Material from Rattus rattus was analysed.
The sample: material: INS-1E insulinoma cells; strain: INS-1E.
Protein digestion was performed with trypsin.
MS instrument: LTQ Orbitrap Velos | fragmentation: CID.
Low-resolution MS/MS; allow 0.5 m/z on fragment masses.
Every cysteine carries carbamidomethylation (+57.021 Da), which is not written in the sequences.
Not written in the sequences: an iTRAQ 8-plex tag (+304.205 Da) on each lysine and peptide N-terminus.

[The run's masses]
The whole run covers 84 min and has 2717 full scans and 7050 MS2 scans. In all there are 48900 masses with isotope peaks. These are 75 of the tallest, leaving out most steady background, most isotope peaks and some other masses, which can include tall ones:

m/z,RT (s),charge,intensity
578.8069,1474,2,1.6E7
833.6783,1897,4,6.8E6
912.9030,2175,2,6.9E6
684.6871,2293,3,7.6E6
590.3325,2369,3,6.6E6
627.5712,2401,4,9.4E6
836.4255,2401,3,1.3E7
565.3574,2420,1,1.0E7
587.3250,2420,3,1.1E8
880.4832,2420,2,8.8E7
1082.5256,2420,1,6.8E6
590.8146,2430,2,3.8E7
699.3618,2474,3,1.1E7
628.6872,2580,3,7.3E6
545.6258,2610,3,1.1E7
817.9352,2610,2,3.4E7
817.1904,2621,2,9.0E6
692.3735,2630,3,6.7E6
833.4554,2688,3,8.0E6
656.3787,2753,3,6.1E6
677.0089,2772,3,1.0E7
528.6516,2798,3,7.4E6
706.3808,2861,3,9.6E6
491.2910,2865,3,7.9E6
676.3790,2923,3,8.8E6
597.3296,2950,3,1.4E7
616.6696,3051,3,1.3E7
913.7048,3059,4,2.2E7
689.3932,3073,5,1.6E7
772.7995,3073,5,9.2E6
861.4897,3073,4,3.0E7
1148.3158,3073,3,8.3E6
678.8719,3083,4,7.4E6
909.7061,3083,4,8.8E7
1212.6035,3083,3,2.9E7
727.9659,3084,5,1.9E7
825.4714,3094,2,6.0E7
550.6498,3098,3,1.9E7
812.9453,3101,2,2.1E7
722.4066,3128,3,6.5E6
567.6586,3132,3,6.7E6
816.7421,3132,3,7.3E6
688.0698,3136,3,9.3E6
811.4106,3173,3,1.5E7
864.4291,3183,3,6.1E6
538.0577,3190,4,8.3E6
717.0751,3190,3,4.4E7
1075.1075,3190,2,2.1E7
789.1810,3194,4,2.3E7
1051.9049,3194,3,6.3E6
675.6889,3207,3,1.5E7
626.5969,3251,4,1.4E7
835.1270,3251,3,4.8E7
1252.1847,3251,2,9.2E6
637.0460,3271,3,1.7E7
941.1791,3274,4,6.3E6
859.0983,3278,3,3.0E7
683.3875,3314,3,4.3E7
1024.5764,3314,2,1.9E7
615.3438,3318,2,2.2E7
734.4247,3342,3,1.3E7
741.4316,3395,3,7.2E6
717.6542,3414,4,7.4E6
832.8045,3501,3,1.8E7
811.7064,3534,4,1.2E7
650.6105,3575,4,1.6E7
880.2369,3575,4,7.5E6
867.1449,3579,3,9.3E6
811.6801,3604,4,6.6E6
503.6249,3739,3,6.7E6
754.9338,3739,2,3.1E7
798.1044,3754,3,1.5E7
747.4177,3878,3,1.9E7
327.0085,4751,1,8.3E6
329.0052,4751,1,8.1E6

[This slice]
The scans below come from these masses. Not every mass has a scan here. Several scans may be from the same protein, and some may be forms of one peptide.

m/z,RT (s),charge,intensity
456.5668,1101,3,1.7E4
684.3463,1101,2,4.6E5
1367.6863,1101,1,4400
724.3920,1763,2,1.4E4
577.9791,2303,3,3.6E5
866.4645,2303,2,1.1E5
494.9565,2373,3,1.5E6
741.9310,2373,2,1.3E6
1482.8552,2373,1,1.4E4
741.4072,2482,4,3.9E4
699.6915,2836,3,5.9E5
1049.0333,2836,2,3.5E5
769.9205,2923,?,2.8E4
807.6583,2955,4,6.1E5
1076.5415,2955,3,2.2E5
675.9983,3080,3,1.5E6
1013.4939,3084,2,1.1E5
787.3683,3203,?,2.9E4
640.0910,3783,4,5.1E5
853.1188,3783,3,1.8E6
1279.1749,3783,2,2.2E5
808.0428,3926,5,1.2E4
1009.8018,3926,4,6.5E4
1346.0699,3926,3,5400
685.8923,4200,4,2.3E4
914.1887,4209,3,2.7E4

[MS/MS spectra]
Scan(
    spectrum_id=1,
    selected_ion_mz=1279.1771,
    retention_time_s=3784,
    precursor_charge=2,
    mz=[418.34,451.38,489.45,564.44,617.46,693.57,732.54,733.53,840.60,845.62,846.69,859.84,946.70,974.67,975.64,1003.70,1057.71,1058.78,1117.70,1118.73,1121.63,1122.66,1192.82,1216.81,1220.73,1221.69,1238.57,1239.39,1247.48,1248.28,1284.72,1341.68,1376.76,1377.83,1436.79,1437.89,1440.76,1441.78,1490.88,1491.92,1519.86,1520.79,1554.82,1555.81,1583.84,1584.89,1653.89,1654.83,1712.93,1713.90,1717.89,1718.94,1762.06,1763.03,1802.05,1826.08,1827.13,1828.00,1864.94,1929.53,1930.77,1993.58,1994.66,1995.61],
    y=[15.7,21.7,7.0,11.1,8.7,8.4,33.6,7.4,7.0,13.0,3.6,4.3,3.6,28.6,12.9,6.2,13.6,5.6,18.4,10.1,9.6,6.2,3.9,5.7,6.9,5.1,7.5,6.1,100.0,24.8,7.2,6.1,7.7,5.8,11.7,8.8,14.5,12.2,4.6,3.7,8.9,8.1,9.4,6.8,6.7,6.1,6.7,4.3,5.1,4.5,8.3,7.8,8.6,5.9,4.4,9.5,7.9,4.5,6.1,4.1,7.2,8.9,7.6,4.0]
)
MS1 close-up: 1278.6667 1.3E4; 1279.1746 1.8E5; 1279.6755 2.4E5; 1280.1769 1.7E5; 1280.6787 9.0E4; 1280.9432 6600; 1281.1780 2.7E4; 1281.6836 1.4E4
Shortlist:
#1 IAQDLEM(+15.99)YGVNYFEIK	99%
Ions assigned: b1 418.34 | y1 451.38 | b2 489.45 | y2 564.44 | b3 617.46 | y3 693.57 | b4 732.54 | b4 M+1 733.53 | y4 840.60 | b5 845.62 | b5 M+1 846.69 | a6 946.70 | b6 974.67 | b6 M+1 975.64 | y5 1003.70 | y6 1117.70 | y6 M+1 1118.73 | b7 1121.63 | b7 M+1 1122.66 | y7 1216.81 | b8 1284.72 | b9 1341.68 | y9 1436.79 | y9 M+1 1437.89 | b10 1440.76 | b10 M+1 1441.78 | b11 1554.82 | b11 M+1 1555.81 | y10 1583.84 | y10 M+1 1584.89 | y11 1712.93 | y11 M+1 1713.90 | b12 1717.89 | b12 M+1 1718.94 | y12 1826.08 | y12 M+1 1827.13 | b13 1864.94

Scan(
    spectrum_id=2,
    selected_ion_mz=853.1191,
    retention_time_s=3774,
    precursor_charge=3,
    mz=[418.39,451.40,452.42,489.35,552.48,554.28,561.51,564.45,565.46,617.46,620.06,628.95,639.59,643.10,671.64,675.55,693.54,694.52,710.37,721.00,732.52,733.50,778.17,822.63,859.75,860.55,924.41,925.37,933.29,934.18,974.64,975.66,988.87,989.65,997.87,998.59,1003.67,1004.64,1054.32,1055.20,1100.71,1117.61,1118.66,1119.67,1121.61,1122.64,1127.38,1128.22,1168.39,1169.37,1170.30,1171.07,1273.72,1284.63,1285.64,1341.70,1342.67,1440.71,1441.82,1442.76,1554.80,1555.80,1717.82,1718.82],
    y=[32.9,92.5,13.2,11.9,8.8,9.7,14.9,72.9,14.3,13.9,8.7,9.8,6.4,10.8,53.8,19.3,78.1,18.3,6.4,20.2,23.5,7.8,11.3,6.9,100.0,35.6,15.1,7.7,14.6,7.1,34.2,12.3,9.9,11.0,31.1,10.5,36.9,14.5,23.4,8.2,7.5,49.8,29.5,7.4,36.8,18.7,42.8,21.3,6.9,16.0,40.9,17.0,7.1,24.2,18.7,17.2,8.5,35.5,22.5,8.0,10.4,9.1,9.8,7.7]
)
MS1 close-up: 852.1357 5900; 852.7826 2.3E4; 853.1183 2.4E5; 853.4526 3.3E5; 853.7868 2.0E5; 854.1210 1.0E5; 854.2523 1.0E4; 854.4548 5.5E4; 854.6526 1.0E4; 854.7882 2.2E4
The same neutral mass as scan 1, at another charge and at about the same time. The peaks in common include that scan's b10, b11, b12, y1, y2, y3, y5 and y6.
Shortlist:
#1 IAQDLEM(+15.99)YGVNYFEIK	99%
Ions assigned: b1 418.39 | y1 451.40 | y1 M+1 452.42 | b2 489.35 | b7++ 561.51 | y2 564.45 | y2 M+1 565.46 | b3 617.46 | b8++ 643.10 | b9++ 671.64 | y3-H2O 675.55 | y3 693.54 | y3 M+1 694.52 | b10++ 721.00 | b4 732.52 | b4 M+1 733.50 | b11++ 778.17 | y4-H2O 822.63 | b12++ 859.75 | b13++ 933.29 | b6 974.64 | b6 M+1 975.66 | b14++ 997.87 | y5 1003.67 | y5 M+1 1004.64 | b15++ 1054.32 | y6-NH3 1100.71 | y6 1117.61 | y6 M+1 1118.66 | b7 1121.61 | b7 M+1 1122.64 | y8 1273.72 | b8 1284.63 | b8 M+1 1285.64 | b9 1341.70 | b9 M+1 1342.67 | b10 1440.71 | b10 M+1 1441.82 | b11 1554.80 | b11 M+1 1555.80 | b12 1717.82 | b12 M+1 1718.82

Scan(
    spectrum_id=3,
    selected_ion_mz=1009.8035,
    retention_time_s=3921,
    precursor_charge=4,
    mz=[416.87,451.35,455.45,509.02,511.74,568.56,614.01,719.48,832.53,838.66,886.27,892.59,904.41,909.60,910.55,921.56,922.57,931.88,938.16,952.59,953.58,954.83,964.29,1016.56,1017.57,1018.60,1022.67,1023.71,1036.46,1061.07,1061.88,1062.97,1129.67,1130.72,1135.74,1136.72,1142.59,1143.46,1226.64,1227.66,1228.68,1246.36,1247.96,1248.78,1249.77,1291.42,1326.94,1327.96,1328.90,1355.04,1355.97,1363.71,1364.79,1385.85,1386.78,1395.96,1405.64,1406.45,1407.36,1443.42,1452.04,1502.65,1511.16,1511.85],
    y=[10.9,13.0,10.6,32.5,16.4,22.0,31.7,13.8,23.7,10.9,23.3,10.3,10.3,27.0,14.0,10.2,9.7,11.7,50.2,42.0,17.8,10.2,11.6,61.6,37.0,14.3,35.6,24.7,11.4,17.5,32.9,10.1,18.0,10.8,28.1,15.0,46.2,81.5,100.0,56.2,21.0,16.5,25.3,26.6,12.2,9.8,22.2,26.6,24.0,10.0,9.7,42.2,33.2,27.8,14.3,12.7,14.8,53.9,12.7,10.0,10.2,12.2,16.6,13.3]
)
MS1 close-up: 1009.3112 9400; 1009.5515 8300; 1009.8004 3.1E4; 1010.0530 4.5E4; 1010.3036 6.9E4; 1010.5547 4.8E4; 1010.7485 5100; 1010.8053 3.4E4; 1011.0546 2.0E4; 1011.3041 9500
Shortlist:
#1 SIFGEALLIDPLDKYPLSAGTPLPSPQDLM(+15.99)GR	99%
Ions assigned: y7++ 416.87 | y9++ 509.02 | y11++ 614.01 | y7 832.53 | b5 838.66 | b6 909.60 | b6 M+1 910.55 | y9 1016.56 | y9 M+1 1017.57 | b7 1022.67 | b7 M+1 1023.71 | y10 1129.67 | y10 M+1 1130.72 | b8 1135.74 | b8 M+1 1136.72 | b15++ 1142.59 | y11 1226.64 | y11 M+1 1227.66 | b17++ 1247.96 | b9 1248.78 | b9 M+1 1249.77 | b18++ 1291.42 | b19++ 1326.94 | b10 1363.71 | b10 M+1 1364.79 | b23++ 1511.16

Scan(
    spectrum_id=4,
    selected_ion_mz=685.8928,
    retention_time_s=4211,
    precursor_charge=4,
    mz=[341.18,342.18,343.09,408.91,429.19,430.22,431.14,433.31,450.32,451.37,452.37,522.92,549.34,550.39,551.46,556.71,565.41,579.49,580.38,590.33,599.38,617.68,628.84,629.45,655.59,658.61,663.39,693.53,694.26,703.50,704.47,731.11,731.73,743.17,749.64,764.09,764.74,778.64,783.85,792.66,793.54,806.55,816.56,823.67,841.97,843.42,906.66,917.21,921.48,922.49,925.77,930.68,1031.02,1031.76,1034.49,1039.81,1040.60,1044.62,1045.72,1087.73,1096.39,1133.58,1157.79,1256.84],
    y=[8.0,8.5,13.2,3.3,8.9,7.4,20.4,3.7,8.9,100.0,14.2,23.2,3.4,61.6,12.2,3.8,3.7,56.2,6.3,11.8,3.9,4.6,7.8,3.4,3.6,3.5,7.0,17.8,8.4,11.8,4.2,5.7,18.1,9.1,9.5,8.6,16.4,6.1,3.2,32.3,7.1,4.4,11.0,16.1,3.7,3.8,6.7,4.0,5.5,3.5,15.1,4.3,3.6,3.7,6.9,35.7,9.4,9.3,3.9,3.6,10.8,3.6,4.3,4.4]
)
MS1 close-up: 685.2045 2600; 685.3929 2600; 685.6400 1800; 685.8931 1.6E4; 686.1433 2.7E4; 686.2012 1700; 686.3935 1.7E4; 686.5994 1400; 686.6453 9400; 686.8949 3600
Shortlist:
#1 DAVLLNNIVQNFGM(+15.99)LDLVK	99%
Ions assigned: y1-H2O 433.31 | y1 451.37 | y1 M+1 452.37 | b7++ 522.92 | y2 550.39 | y2 M+1 551.46 | b8++ 579.49 | b3 590.33 | b9++ 628.84 | y3 663.39 | b4 703.50 | b4 M+1 704.47 | y10++ 743.17 | y4 778.64 | y11++ 792.66 | b5 816.56 | b12++ 823.67 | b14++ 925.77 | b6 930.68 | b16++ 1039.81 | b7 1044.62 | b7 M+1 1045.72 | b17++ 1096.39 | b8 1157.79 | b9 1256.84

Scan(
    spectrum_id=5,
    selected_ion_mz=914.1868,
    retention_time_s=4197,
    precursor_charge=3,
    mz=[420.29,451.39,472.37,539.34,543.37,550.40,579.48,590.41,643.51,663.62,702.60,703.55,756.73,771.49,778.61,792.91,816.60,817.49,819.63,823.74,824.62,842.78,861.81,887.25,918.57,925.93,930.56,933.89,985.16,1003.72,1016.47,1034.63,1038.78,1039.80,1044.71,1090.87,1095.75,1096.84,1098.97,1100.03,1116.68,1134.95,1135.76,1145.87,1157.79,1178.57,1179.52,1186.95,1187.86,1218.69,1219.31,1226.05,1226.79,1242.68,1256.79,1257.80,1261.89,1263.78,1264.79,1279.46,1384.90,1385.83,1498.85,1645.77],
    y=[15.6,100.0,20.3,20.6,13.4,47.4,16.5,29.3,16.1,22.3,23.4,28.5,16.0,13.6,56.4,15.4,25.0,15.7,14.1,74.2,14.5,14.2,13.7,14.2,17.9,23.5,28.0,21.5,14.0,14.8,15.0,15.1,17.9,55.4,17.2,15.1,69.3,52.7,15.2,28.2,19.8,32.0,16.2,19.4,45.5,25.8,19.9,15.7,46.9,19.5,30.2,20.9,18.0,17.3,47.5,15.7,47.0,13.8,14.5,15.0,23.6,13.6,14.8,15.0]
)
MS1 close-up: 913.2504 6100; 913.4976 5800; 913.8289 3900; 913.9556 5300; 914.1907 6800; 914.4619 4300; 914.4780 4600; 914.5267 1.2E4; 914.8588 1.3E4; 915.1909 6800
Same neutral mass as scan 4, at another charge and at about the same time. Recurring here: scan 4's b9, b12++, b16++, y1, y2, y3, y4 and y11++.
Shortlist:
#1 DAVLLNNIVQNFGM(+15.99)LDLVK	99%
Ions assigned: b1 420.29 | y1 451.39 | y2 550.40 | b3 590.41 | y3 663.62 | b4 703.55 | y4 778.61 | y11++ 792.91 | b5 816.60 | b5 M+1 817.49 | b12++ 823.74 | b6 930.56 | y6 1038.78 | b16++ 1039.80 | b7 1044.71 | y7 1095.75 | y7 M+1 1096.84 | y17-H2O++ 1116.68 | b18++ 1145.87 | b8 1157.79 | y8 1242.68 | b9 1256.79 | b9 M+1 1257.80 | b10 1384.90 | b10 M+1 1385.83 | b11 1498.85

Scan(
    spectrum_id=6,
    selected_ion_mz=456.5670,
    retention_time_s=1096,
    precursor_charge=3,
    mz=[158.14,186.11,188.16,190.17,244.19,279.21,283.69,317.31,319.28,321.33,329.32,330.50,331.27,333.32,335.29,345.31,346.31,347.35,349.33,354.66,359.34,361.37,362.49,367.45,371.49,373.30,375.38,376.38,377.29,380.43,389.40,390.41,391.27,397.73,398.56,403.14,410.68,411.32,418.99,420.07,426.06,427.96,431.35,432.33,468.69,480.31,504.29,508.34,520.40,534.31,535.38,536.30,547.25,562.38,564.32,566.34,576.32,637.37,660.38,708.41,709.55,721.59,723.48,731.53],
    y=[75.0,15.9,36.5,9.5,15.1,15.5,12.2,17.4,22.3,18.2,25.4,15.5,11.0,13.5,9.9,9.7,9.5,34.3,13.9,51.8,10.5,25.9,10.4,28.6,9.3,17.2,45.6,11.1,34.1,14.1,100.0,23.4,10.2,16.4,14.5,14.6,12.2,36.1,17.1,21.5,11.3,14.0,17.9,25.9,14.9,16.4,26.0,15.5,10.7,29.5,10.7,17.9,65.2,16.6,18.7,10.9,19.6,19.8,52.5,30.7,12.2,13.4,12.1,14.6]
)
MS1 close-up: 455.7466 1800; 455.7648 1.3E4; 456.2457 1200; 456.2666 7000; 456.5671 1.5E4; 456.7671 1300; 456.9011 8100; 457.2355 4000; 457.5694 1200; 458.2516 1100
Shortlist:
#1 NM(+15.99)AALDAADR	99%
Ions assigned: y1-NH3 158.14 | y3 361.37 | b5++ 411.32 | y4 432.33 | b7++ 504.29 | y5 547.25 | b2 566.34 | b3 637.37 | y6 660.38 | b4 708.41 | b4 M+1 709.55

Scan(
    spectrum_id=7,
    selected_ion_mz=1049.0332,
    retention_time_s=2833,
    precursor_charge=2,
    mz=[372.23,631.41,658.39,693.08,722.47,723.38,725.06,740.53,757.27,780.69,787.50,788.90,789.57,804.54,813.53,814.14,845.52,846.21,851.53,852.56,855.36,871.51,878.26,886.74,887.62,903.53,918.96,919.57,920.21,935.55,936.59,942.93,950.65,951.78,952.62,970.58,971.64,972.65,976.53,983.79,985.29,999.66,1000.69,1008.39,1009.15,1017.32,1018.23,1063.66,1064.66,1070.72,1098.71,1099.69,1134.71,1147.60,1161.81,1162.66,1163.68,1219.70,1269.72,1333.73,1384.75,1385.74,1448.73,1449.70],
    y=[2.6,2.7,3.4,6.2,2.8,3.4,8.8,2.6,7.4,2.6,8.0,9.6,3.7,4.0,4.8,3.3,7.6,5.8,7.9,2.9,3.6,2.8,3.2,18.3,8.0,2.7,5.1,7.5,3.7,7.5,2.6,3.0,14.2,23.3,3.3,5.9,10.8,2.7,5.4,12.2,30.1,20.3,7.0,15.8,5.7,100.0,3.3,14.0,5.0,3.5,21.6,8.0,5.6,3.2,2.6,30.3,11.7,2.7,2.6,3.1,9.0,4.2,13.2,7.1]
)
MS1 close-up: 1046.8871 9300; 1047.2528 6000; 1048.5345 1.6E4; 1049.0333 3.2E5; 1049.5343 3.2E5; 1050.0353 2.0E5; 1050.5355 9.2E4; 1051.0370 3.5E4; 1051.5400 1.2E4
Shortlist:
#1 RM(+15.99)NEVIVGNDQLM(+15.99)EI	99%
Ions assigned: y5-H2O 631.41 | b3 722.47 | b10++ 725.06 | b11++ 788.90 | b4 851.53 | b4 M+1 852.56 | y8 935.55 | y8 M+1 936.59 | b5 950.65 | b14++ 983.79 | b6 1063.66 | b6 M+1 1064.66 | a7 1134.71 | y10 1147.60 | b7 1162.66 | b7 M+1 1163.68 | b8 1219.70 | b9 1333.73 | b10 1448.73 | b10 M+1 1449.70

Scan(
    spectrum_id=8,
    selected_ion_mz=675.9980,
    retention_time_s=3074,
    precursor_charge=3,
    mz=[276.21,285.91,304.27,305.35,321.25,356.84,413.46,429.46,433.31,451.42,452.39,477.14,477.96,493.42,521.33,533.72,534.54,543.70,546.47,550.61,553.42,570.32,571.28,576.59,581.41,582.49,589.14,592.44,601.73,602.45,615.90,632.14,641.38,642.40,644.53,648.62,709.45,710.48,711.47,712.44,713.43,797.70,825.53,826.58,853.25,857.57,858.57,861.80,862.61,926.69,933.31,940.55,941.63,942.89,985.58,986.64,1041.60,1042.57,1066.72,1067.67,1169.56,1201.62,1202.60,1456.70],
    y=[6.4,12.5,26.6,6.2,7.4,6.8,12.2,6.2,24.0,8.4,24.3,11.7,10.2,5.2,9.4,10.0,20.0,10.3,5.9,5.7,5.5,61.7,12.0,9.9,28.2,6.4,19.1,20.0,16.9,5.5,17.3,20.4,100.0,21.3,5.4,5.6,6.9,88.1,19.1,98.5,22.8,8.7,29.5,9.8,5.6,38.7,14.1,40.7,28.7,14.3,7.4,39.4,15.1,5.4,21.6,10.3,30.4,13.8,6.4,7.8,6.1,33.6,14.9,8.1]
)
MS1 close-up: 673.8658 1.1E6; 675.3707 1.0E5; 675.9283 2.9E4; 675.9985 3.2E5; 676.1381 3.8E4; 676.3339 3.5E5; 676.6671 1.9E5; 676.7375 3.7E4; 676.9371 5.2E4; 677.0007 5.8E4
Shortlist:
#1 FEEFQTDLAAHEER	99%
Ions assigned: y7+++ 276.21 | y4++ 285.91 | y2 304.27 | y5++ 321.25 | y6++ 356.84 | y7++ 413.46 | b4++ 429.46 | y3 433.31 | b1 452.39 | b5++ 493.42 | y9++ 521.33 | y4 570.32 | y4 M+1 571.28 | y10-H2O++ 576.59 | b2 581.41 | b2 M+1 582.49 | b7-H2O++ 592.44 | b7++ 601.73 | y5 641.38 | y5 M+1 642.40 | b3 710.48 | b3 M+1 711.47 | y6 712.44 | y6 M+1 713.43 | b11++ 797.70 | y7 825.53 | y7 M+1 826.58 | b12-H2O++ 853.25 | b4 857.57 | b4 M+1 858.57 | b12++ 861.80 | b13++ 926.69 | y8 940.55 | y8 M+1 941.63 | b5 985.58 | b5 M+1 986.64 | y9 1041.60 | y9 M+1 1042.57 | y10 1169.56 | b7 1201.62 | b7 M+1 1202.60 | b10 1456.70

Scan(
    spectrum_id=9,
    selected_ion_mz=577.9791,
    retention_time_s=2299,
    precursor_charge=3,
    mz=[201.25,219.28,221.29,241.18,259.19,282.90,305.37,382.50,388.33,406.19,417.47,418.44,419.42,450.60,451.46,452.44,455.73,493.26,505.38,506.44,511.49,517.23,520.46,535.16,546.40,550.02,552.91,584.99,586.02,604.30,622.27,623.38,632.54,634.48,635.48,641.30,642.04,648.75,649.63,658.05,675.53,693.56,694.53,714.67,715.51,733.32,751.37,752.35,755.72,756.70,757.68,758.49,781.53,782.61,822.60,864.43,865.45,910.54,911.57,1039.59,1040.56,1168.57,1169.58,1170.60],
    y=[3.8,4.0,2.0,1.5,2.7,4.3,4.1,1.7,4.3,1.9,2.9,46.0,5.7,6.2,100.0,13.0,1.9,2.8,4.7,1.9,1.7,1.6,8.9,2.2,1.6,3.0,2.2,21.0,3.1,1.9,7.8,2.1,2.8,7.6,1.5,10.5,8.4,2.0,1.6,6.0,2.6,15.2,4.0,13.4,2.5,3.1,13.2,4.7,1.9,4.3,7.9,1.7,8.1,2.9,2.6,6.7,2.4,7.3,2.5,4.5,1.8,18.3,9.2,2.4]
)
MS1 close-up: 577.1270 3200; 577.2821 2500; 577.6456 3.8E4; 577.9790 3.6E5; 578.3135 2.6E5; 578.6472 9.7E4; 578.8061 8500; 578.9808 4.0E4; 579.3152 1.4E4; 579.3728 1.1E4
Shortlist:
#1 ISEM(+15.99)EEELK	99%
Ions assigned: y2++ 282.90 | b1 418.44 | b1 M+1 419.42 | y1 451.46 | y1 M+1 452.44 | b2 505.38 | b2 M+1 506.44 | b6++ 520.46 | y6++ 550.02 | b7++ 584.99 | b8-H2O++ 632.54 | b3 634.48 | b3 M+1 635.48 | b8++ 641.30 | y8++ 658.05 | y3-H2O 675.53 | y3 693.56 | y3 M+1 694.53 | b4 781.53 | b4 M+1 782.61 | y4 822.60 | b5 910.54 | b5 M+1 911.57 | b6 1039.59 | b6 M+1 1040.56 | b7 1168.57 | b7 M+1 1169.58

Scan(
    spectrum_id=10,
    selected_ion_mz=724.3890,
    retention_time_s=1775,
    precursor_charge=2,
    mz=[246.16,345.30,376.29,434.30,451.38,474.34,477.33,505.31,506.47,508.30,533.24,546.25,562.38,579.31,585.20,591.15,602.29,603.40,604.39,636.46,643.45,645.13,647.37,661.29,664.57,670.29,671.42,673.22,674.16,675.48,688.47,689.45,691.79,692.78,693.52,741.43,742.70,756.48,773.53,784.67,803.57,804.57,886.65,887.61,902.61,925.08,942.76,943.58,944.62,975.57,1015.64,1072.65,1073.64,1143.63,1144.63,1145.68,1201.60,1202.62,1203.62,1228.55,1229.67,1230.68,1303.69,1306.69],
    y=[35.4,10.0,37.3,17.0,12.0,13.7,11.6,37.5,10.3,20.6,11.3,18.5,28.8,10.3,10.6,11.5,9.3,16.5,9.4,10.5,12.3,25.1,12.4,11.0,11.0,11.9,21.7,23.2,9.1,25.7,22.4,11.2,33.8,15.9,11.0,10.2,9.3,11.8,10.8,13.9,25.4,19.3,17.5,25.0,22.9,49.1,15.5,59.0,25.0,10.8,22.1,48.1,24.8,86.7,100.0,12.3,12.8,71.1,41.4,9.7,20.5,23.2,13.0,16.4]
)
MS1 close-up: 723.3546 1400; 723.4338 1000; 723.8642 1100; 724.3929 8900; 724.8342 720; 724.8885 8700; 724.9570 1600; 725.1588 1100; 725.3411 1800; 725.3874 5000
Shortlist:
#1 AEGLQVGQDAR	99%
Ions assigned: y2 246.16 | b1 376.29 | a2 477.33 | b2 505.31 | b2 M+1 506.47 | y5 546.25 | b3 562.38 | a4 647.37 | b4 675.48 | y7 773.53 | b5 803.57 | y8 886.65 | b6 902.61 | y9 943.58 | y9 M+1 944.62 | y10 1072.65 | y10 M+1 1073.64 | b9 1202.62 | b9 M+1 1203.62

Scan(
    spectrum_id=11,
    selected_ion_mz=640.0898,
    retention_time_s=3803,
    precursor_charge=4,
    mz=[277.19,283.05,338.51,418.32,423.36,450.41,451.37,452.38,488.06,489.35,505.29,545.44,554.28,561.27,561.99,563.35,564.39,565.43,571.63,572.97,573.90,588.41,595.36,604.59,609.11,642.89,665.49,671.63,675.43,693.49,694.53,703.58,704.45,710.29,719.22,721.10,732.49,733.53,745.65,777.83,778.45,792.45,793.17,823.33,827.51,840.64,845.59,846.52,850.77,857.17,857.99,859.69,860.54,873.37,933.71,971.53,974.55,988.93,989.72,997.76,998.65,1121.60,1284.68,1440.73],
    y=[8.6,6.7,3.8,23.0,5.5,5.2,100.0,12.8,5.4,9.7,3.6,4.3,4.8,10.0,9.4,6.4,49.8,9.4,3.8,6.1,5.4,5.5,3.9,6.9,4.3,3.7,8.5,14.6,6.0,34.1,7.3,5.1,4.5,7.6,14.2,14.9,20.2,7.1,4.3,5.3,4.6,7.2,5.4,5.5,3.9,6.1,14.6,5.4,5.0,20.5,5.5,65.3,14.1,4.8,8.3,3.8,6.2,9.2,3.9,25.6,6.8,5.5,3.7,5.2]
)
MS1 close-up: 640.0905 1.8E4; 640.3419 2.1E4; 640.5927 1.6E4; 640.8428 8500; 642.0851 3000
Same neutral mass as scan 2, in a different charge state and at about the same time. Shared peaks include scan 2's b9++, b10, b10++, b12++, b14++, y1, y2 and y3.
Shortlist:
#1 IAQDLEM(+15.99)YGVNYFEIK	99%
Ions assigned: b1 418.32 | y1 451.37 | y1 M+1 452.38 | b2 489.35 | b7++ 561.27 | y2 564.39 | y2 M+1 565.43 | b8++ 642.89 | b9++ 671.63 | y3-H2O 675.43 | y3 693.49 | y3 M+1 694.53 | y9++ 719.22 | b10++ 721.10 | b4 732.49 | b4 M+1 733.53 | y10++ 792.45 | b5-H2O 827.51 | y4 840.64 | b5 845.59 | b5 M+1 846.52 | y11++ 857.17 | b12++ 859.69 | b6 974.55 | b14-H2O++ or b14-NH3++ 988.93 | b14++ 997.76 | b7 1121.60 | b8 1284.68 | b10 1440.73

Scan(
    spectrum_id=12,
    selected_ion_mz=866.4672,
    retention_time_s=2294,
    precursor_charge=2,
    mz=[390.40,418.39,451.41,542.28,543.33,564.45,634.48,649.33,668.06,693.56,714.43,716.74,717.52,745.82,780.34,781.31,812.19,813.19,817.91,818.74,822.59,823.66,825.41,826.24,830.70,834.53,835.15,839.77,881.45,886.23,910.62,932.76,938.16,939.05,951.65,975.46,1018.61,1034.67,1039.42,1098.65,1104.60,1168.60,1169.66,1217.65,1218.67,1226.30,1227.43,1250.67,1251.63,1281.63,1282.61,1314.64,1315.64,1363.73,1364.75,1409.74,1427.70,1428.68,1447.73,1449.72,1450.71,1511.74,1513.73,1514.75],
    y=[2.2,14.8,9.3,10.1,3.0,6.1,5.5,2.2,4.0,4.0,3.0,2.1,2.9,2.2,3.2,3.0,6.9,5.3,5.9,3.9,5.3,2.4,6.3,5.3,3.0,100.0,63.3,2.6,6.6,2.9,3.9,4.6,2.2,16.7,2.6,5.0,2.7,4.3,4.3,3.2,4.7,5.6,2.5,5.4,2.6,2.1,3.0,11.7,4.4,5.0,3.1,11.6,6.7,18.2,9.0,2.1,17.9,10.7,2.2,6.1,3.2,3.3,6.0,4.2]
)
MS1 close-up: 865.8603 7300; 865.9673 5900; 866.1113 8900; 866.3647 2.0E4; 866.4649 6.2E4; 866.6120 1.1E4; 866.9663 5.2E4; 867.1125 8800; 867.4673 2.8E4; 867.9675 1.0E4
The same neutral mass as scan 9, at another charge and at about the same time. Shared peaks include that scan's b1, b3, b5, b6, b7, y1, y3 and y4.
Shortlist:
#1 ISEM(+15.99)EEELK	90%
Ions assigned: a1 390.40 | b1 418.39 | y1 451.41 | y2 564.45 | b3 634.48 | y3 693.56 | y4 822.59 | y4 M+1 823.66 | b5 910.62 | y5 951.65 | b6 1039.42 | y6 1098.65 | b7 1168.60 | b7 M+1 1169.66 | b8 1281.63 | b8 M+1 1282.61 | y8 1314.64 | y8 M+1 1315.64

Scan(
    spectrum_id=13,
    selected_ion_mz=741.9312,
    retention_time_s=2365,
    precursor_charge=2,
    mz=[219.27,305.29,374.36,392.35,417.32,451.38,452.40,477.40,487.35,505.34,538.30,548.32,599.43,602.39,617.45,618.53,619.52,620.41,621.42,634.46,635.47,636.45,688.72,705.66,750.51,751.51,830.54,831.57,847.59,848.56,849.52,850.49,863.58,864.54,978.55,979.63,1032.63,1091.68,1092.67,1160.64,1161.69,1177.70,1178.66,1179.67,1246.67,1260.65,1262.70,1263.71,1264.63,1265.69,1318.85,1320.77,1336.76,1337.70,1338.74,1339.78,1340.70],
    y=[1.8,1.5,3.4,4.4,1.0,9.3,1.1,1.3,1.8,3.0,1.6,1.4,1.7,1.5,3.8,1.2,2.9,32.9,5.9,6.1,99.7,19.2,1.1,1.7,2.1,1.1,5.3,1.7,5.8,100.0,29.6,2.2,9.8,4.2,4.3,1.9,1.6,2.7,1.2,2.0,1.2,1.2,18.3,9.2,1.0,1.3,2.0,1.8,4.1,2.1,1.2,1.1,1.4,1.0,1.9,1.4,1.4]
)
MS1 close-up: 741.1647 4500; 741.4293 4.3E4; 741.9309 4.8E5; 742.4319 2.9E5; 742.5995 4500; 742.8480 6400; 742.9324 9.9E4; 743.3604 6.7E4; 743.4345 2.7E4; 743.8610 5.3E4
Shortlist:
#1 SLDLDPSK	99%
Ions assigned: b1 392.35 | y1 451.38 | y1 M+1 452.40 | b2 505.34 | y3-H2O 617.45 | y3-H2O M+1 618.53 | b3 620.41 | b3 M+1 621.42 | y3 635.47 | y3 M+1 636.45 | y4 750.51 | y4 M+1 751.51 | b5-H2O 830.54 | b5-H2O M+1 831.57 | b5 848.56 | b5 M+1 849.52 | y5 863.58 | y5 M+1 864.54 | y6 978.55 | y6 M+1 979.63 | b7 1032.63 | y7 1091.68 | y7 M+1 1092.67

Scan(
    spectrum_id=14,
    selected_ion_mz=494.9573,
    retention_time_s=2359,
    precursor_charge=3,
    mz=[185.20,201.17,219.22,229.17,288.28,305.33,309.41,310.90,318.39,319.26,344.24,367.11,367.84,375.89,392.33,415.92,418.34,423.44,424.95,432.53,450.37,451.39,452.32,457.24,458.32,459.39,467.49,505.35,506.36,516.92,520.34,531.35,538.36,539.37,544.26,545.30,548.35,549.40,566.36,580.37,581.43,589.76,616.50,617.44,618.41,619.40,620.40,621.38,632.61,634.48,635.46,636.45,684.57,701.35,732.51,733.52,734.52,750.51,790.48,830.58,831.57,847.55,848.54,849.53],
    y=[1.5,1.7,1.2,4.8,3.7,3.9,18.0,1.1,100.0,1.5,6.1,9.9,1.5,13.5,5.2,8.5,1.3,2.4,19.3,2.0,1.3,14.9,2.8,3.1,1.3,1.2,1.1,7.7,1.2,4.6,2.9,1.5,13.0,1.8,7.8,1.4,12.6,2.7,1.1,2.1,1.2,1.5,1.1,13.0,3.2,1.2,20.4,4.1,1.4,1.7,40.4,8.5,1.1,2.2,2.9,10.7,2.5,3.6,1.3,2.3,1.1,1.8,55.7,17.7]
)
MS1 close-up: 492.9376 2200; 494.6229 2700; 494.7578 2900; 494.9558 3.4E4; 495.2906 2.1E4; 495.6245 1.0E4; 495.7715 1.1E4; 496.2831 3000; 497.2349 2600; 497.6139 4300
The same neutral mass as scan 13, at another charge and at about the same time. Recurring here: that scan's b1, b2, b3, b5, y1, y3 and y4.
Shortlist:
#1 SLDLDPSK	99%
Ions assigned: y3++ 318.39 | y4++ 375.89 | b1 392.33 | b5-H2O++ 415.92 | y5-H2O++ 423.44 | b5++ 424.95 | y1 451.39 | y1 M+1 452.32 | b2 505.35 | b2 M+1 506.36 | b7++ 516.92 | y2-H2O 520.34 | y2 538.36 | y2 M+1 539.37 | y3-H2O 617.44 | b3 620.40 | b3 M+1 621.38 | y3 635.46 | y3 M+1 636.45 | y4-H2O 732.51 | b4 733.52 | b4 M+1 734.52 | y4 750.51 | b5-H2O 830.58 | b5-H2O M+1 831.57 | b5 848.54 | b5 M+1 849.53

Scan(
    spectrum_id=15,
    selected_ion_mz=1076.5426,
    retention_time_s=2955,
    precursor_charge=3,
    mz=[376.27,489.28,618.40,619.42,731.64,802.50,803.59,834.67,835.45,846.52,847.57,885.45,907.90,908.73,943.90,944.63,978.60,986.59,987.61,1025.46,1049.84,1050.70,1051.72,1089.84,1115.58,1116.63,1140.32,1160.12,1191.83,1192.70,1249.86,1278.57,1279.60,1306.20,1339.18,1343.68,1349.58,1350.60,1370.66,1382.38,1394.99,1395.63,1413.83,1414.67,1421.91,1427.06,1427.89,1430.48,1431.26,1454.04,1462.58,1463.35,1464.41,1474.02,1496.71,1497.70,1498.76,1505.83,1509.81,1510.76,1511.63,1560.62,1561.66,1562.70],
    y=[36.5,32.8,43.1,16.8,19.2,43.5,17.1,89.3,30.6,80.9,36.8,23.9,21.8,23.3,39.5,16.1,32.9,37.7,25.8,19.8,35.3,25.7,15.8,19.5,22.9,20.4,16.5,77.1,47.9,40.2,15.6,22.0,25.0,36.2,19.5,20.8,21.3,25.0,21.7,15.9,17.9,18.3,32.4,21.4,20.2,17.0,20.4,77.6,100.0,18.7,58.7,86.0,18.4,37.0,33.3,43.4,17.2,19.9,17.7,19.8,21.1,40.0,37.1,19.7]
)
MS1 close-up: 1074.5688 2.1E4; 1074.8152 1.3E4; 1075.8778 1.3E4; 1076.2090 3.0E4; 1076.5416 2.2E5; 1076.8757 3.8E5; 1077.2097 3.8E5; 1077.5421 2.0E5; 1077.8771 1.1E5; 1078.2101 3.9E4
Shortlist:
#1 AIEIDNKCDFAYETM(+15.99)GTIEVQR	99%
Ions assigned: b1 376.27 | b2 489.28 | b3 618.40 | b3 M+1 619.42 | y7 802.50 | y7 M+1 803.59 | b9++ 834.67 | b5 846.52 | b5 M+1 847.57 | b11++ 943.90 | b12++ 1025.46 | b13++ 1089.84 | b14++ 1140.32 | y17++ 1191.83 | b18++ 1349.58 | b19++ or y12 1413.83 | y21++ 1427.06 | b20++ 1463.35 | y13 1560.62 | y13 M+1 1561.66

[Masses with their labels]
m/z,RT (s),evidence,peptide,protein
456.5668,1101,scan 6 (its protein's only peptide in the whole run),NM(+15.99)AALDAADR,Cdipt (rests on one peptide)
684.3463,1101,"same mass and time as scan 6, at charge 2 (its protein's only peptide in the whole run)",NM(+15.99)AALDAADR,Cdipt (rests on one peptide)
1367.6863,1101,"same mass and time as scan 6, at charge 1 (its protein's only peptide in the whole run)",NM(+15.99)AALDAADR,Cdipt (rests on one peptide)
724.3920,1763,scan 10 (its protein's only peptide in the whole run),AEGLQVGQDAR,Atxn2l (rests on one peptide)
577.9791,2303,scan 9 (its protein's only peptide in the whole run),ISEM(+15.99)EEELK,Ppp1r12a (rests on one peptide)
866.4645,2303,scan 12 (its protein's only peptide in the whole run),ISEM(+15.99)EEELK,Ppp1r12a (rests on one peptide)
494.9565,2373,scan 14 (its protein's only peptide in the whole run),SLDLDPSK,Acaa2 (rests on one peptide)
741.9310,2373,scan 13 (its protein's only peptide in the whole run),SLDLDPSK,Acaa2 (rests on one peptide)
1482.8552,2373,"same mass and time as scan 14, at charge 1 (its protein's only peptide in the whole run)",SLDLDPSK,Acaa2 (rests on one peptide)
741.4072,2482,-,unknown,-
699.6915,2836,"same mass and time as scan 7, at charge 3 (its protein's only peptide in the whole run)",RM(+15.99)NEVIVGNDQLM(+15.99)EI,Eif2b3 (rests on one peptide)
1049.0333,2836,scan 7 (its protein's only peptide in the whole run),RM(+15.99)NEVIVGNDQLM(+15.99)EI,Eif2b3 (rests on one peptide)
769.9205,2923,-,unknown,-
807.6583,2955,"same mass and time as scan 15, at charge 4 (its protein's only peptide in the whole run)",AIEIDNKCDFAYETM(+15.99)GTIEVQR,Tomm70 (rests on one peptide)
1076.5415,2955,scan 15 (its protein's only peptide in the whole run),AIEIDNKCDFAYETM(+15.99)GTIEVQR,Tomm70 (rests on one peptide)
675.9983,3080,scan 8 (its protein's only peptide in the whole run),FEEFQTDLAAHEER,Sptan1 (rests on one peptide)
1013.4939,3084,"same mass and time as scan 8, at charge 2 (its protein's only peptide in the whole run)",FEEFQTDLAAHEER,Sptan1 (rests on one peptide)
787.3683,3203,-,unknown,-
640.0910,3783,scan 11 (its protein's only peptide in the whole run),IAQDLEM(+15.99)YGVNYFEIK,Rdx (rests on one peptide)
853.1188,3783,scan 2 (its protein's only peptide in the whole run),IAQDLEM(+15.99)YGVNYFEIK,Rdx (rests on one peptide)
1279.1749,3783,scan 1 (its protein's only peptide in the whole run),IAQDLEM(+15.99)YGVNYFEIK,Rdx (rests on one peptide)
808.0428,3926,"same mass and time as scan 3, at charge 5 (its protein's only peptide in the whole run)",SIFGEALLIDPLDKYPLSAGTPLPSPQDLM(+15.99)GR,Plcb3 (rests on one peptide)
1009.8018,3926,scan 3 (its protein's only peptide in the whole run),SIFGEALLIDPLDKYPLSAGTPLPSPQDLM(+15.99)GR,Plcb3 (rests on one peptide)
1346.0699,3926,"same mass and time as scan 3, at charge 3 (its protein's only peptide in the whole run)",SIFGEALLIDPLDKYPLSAGTPLPSPQDLM(+15.99)GR,Plcb3 (rests on one peptide)
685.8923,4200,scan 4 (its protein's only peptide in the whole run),DAVLLNNIVQNFGM(+15.99)LDLVK,Gmeb2 (rests on one peptide)
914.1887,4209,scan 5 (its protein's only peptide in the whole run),DAVLLNNIVQNFGM(+15.99)LDLVK,Gmeb2 (rests on one peptide)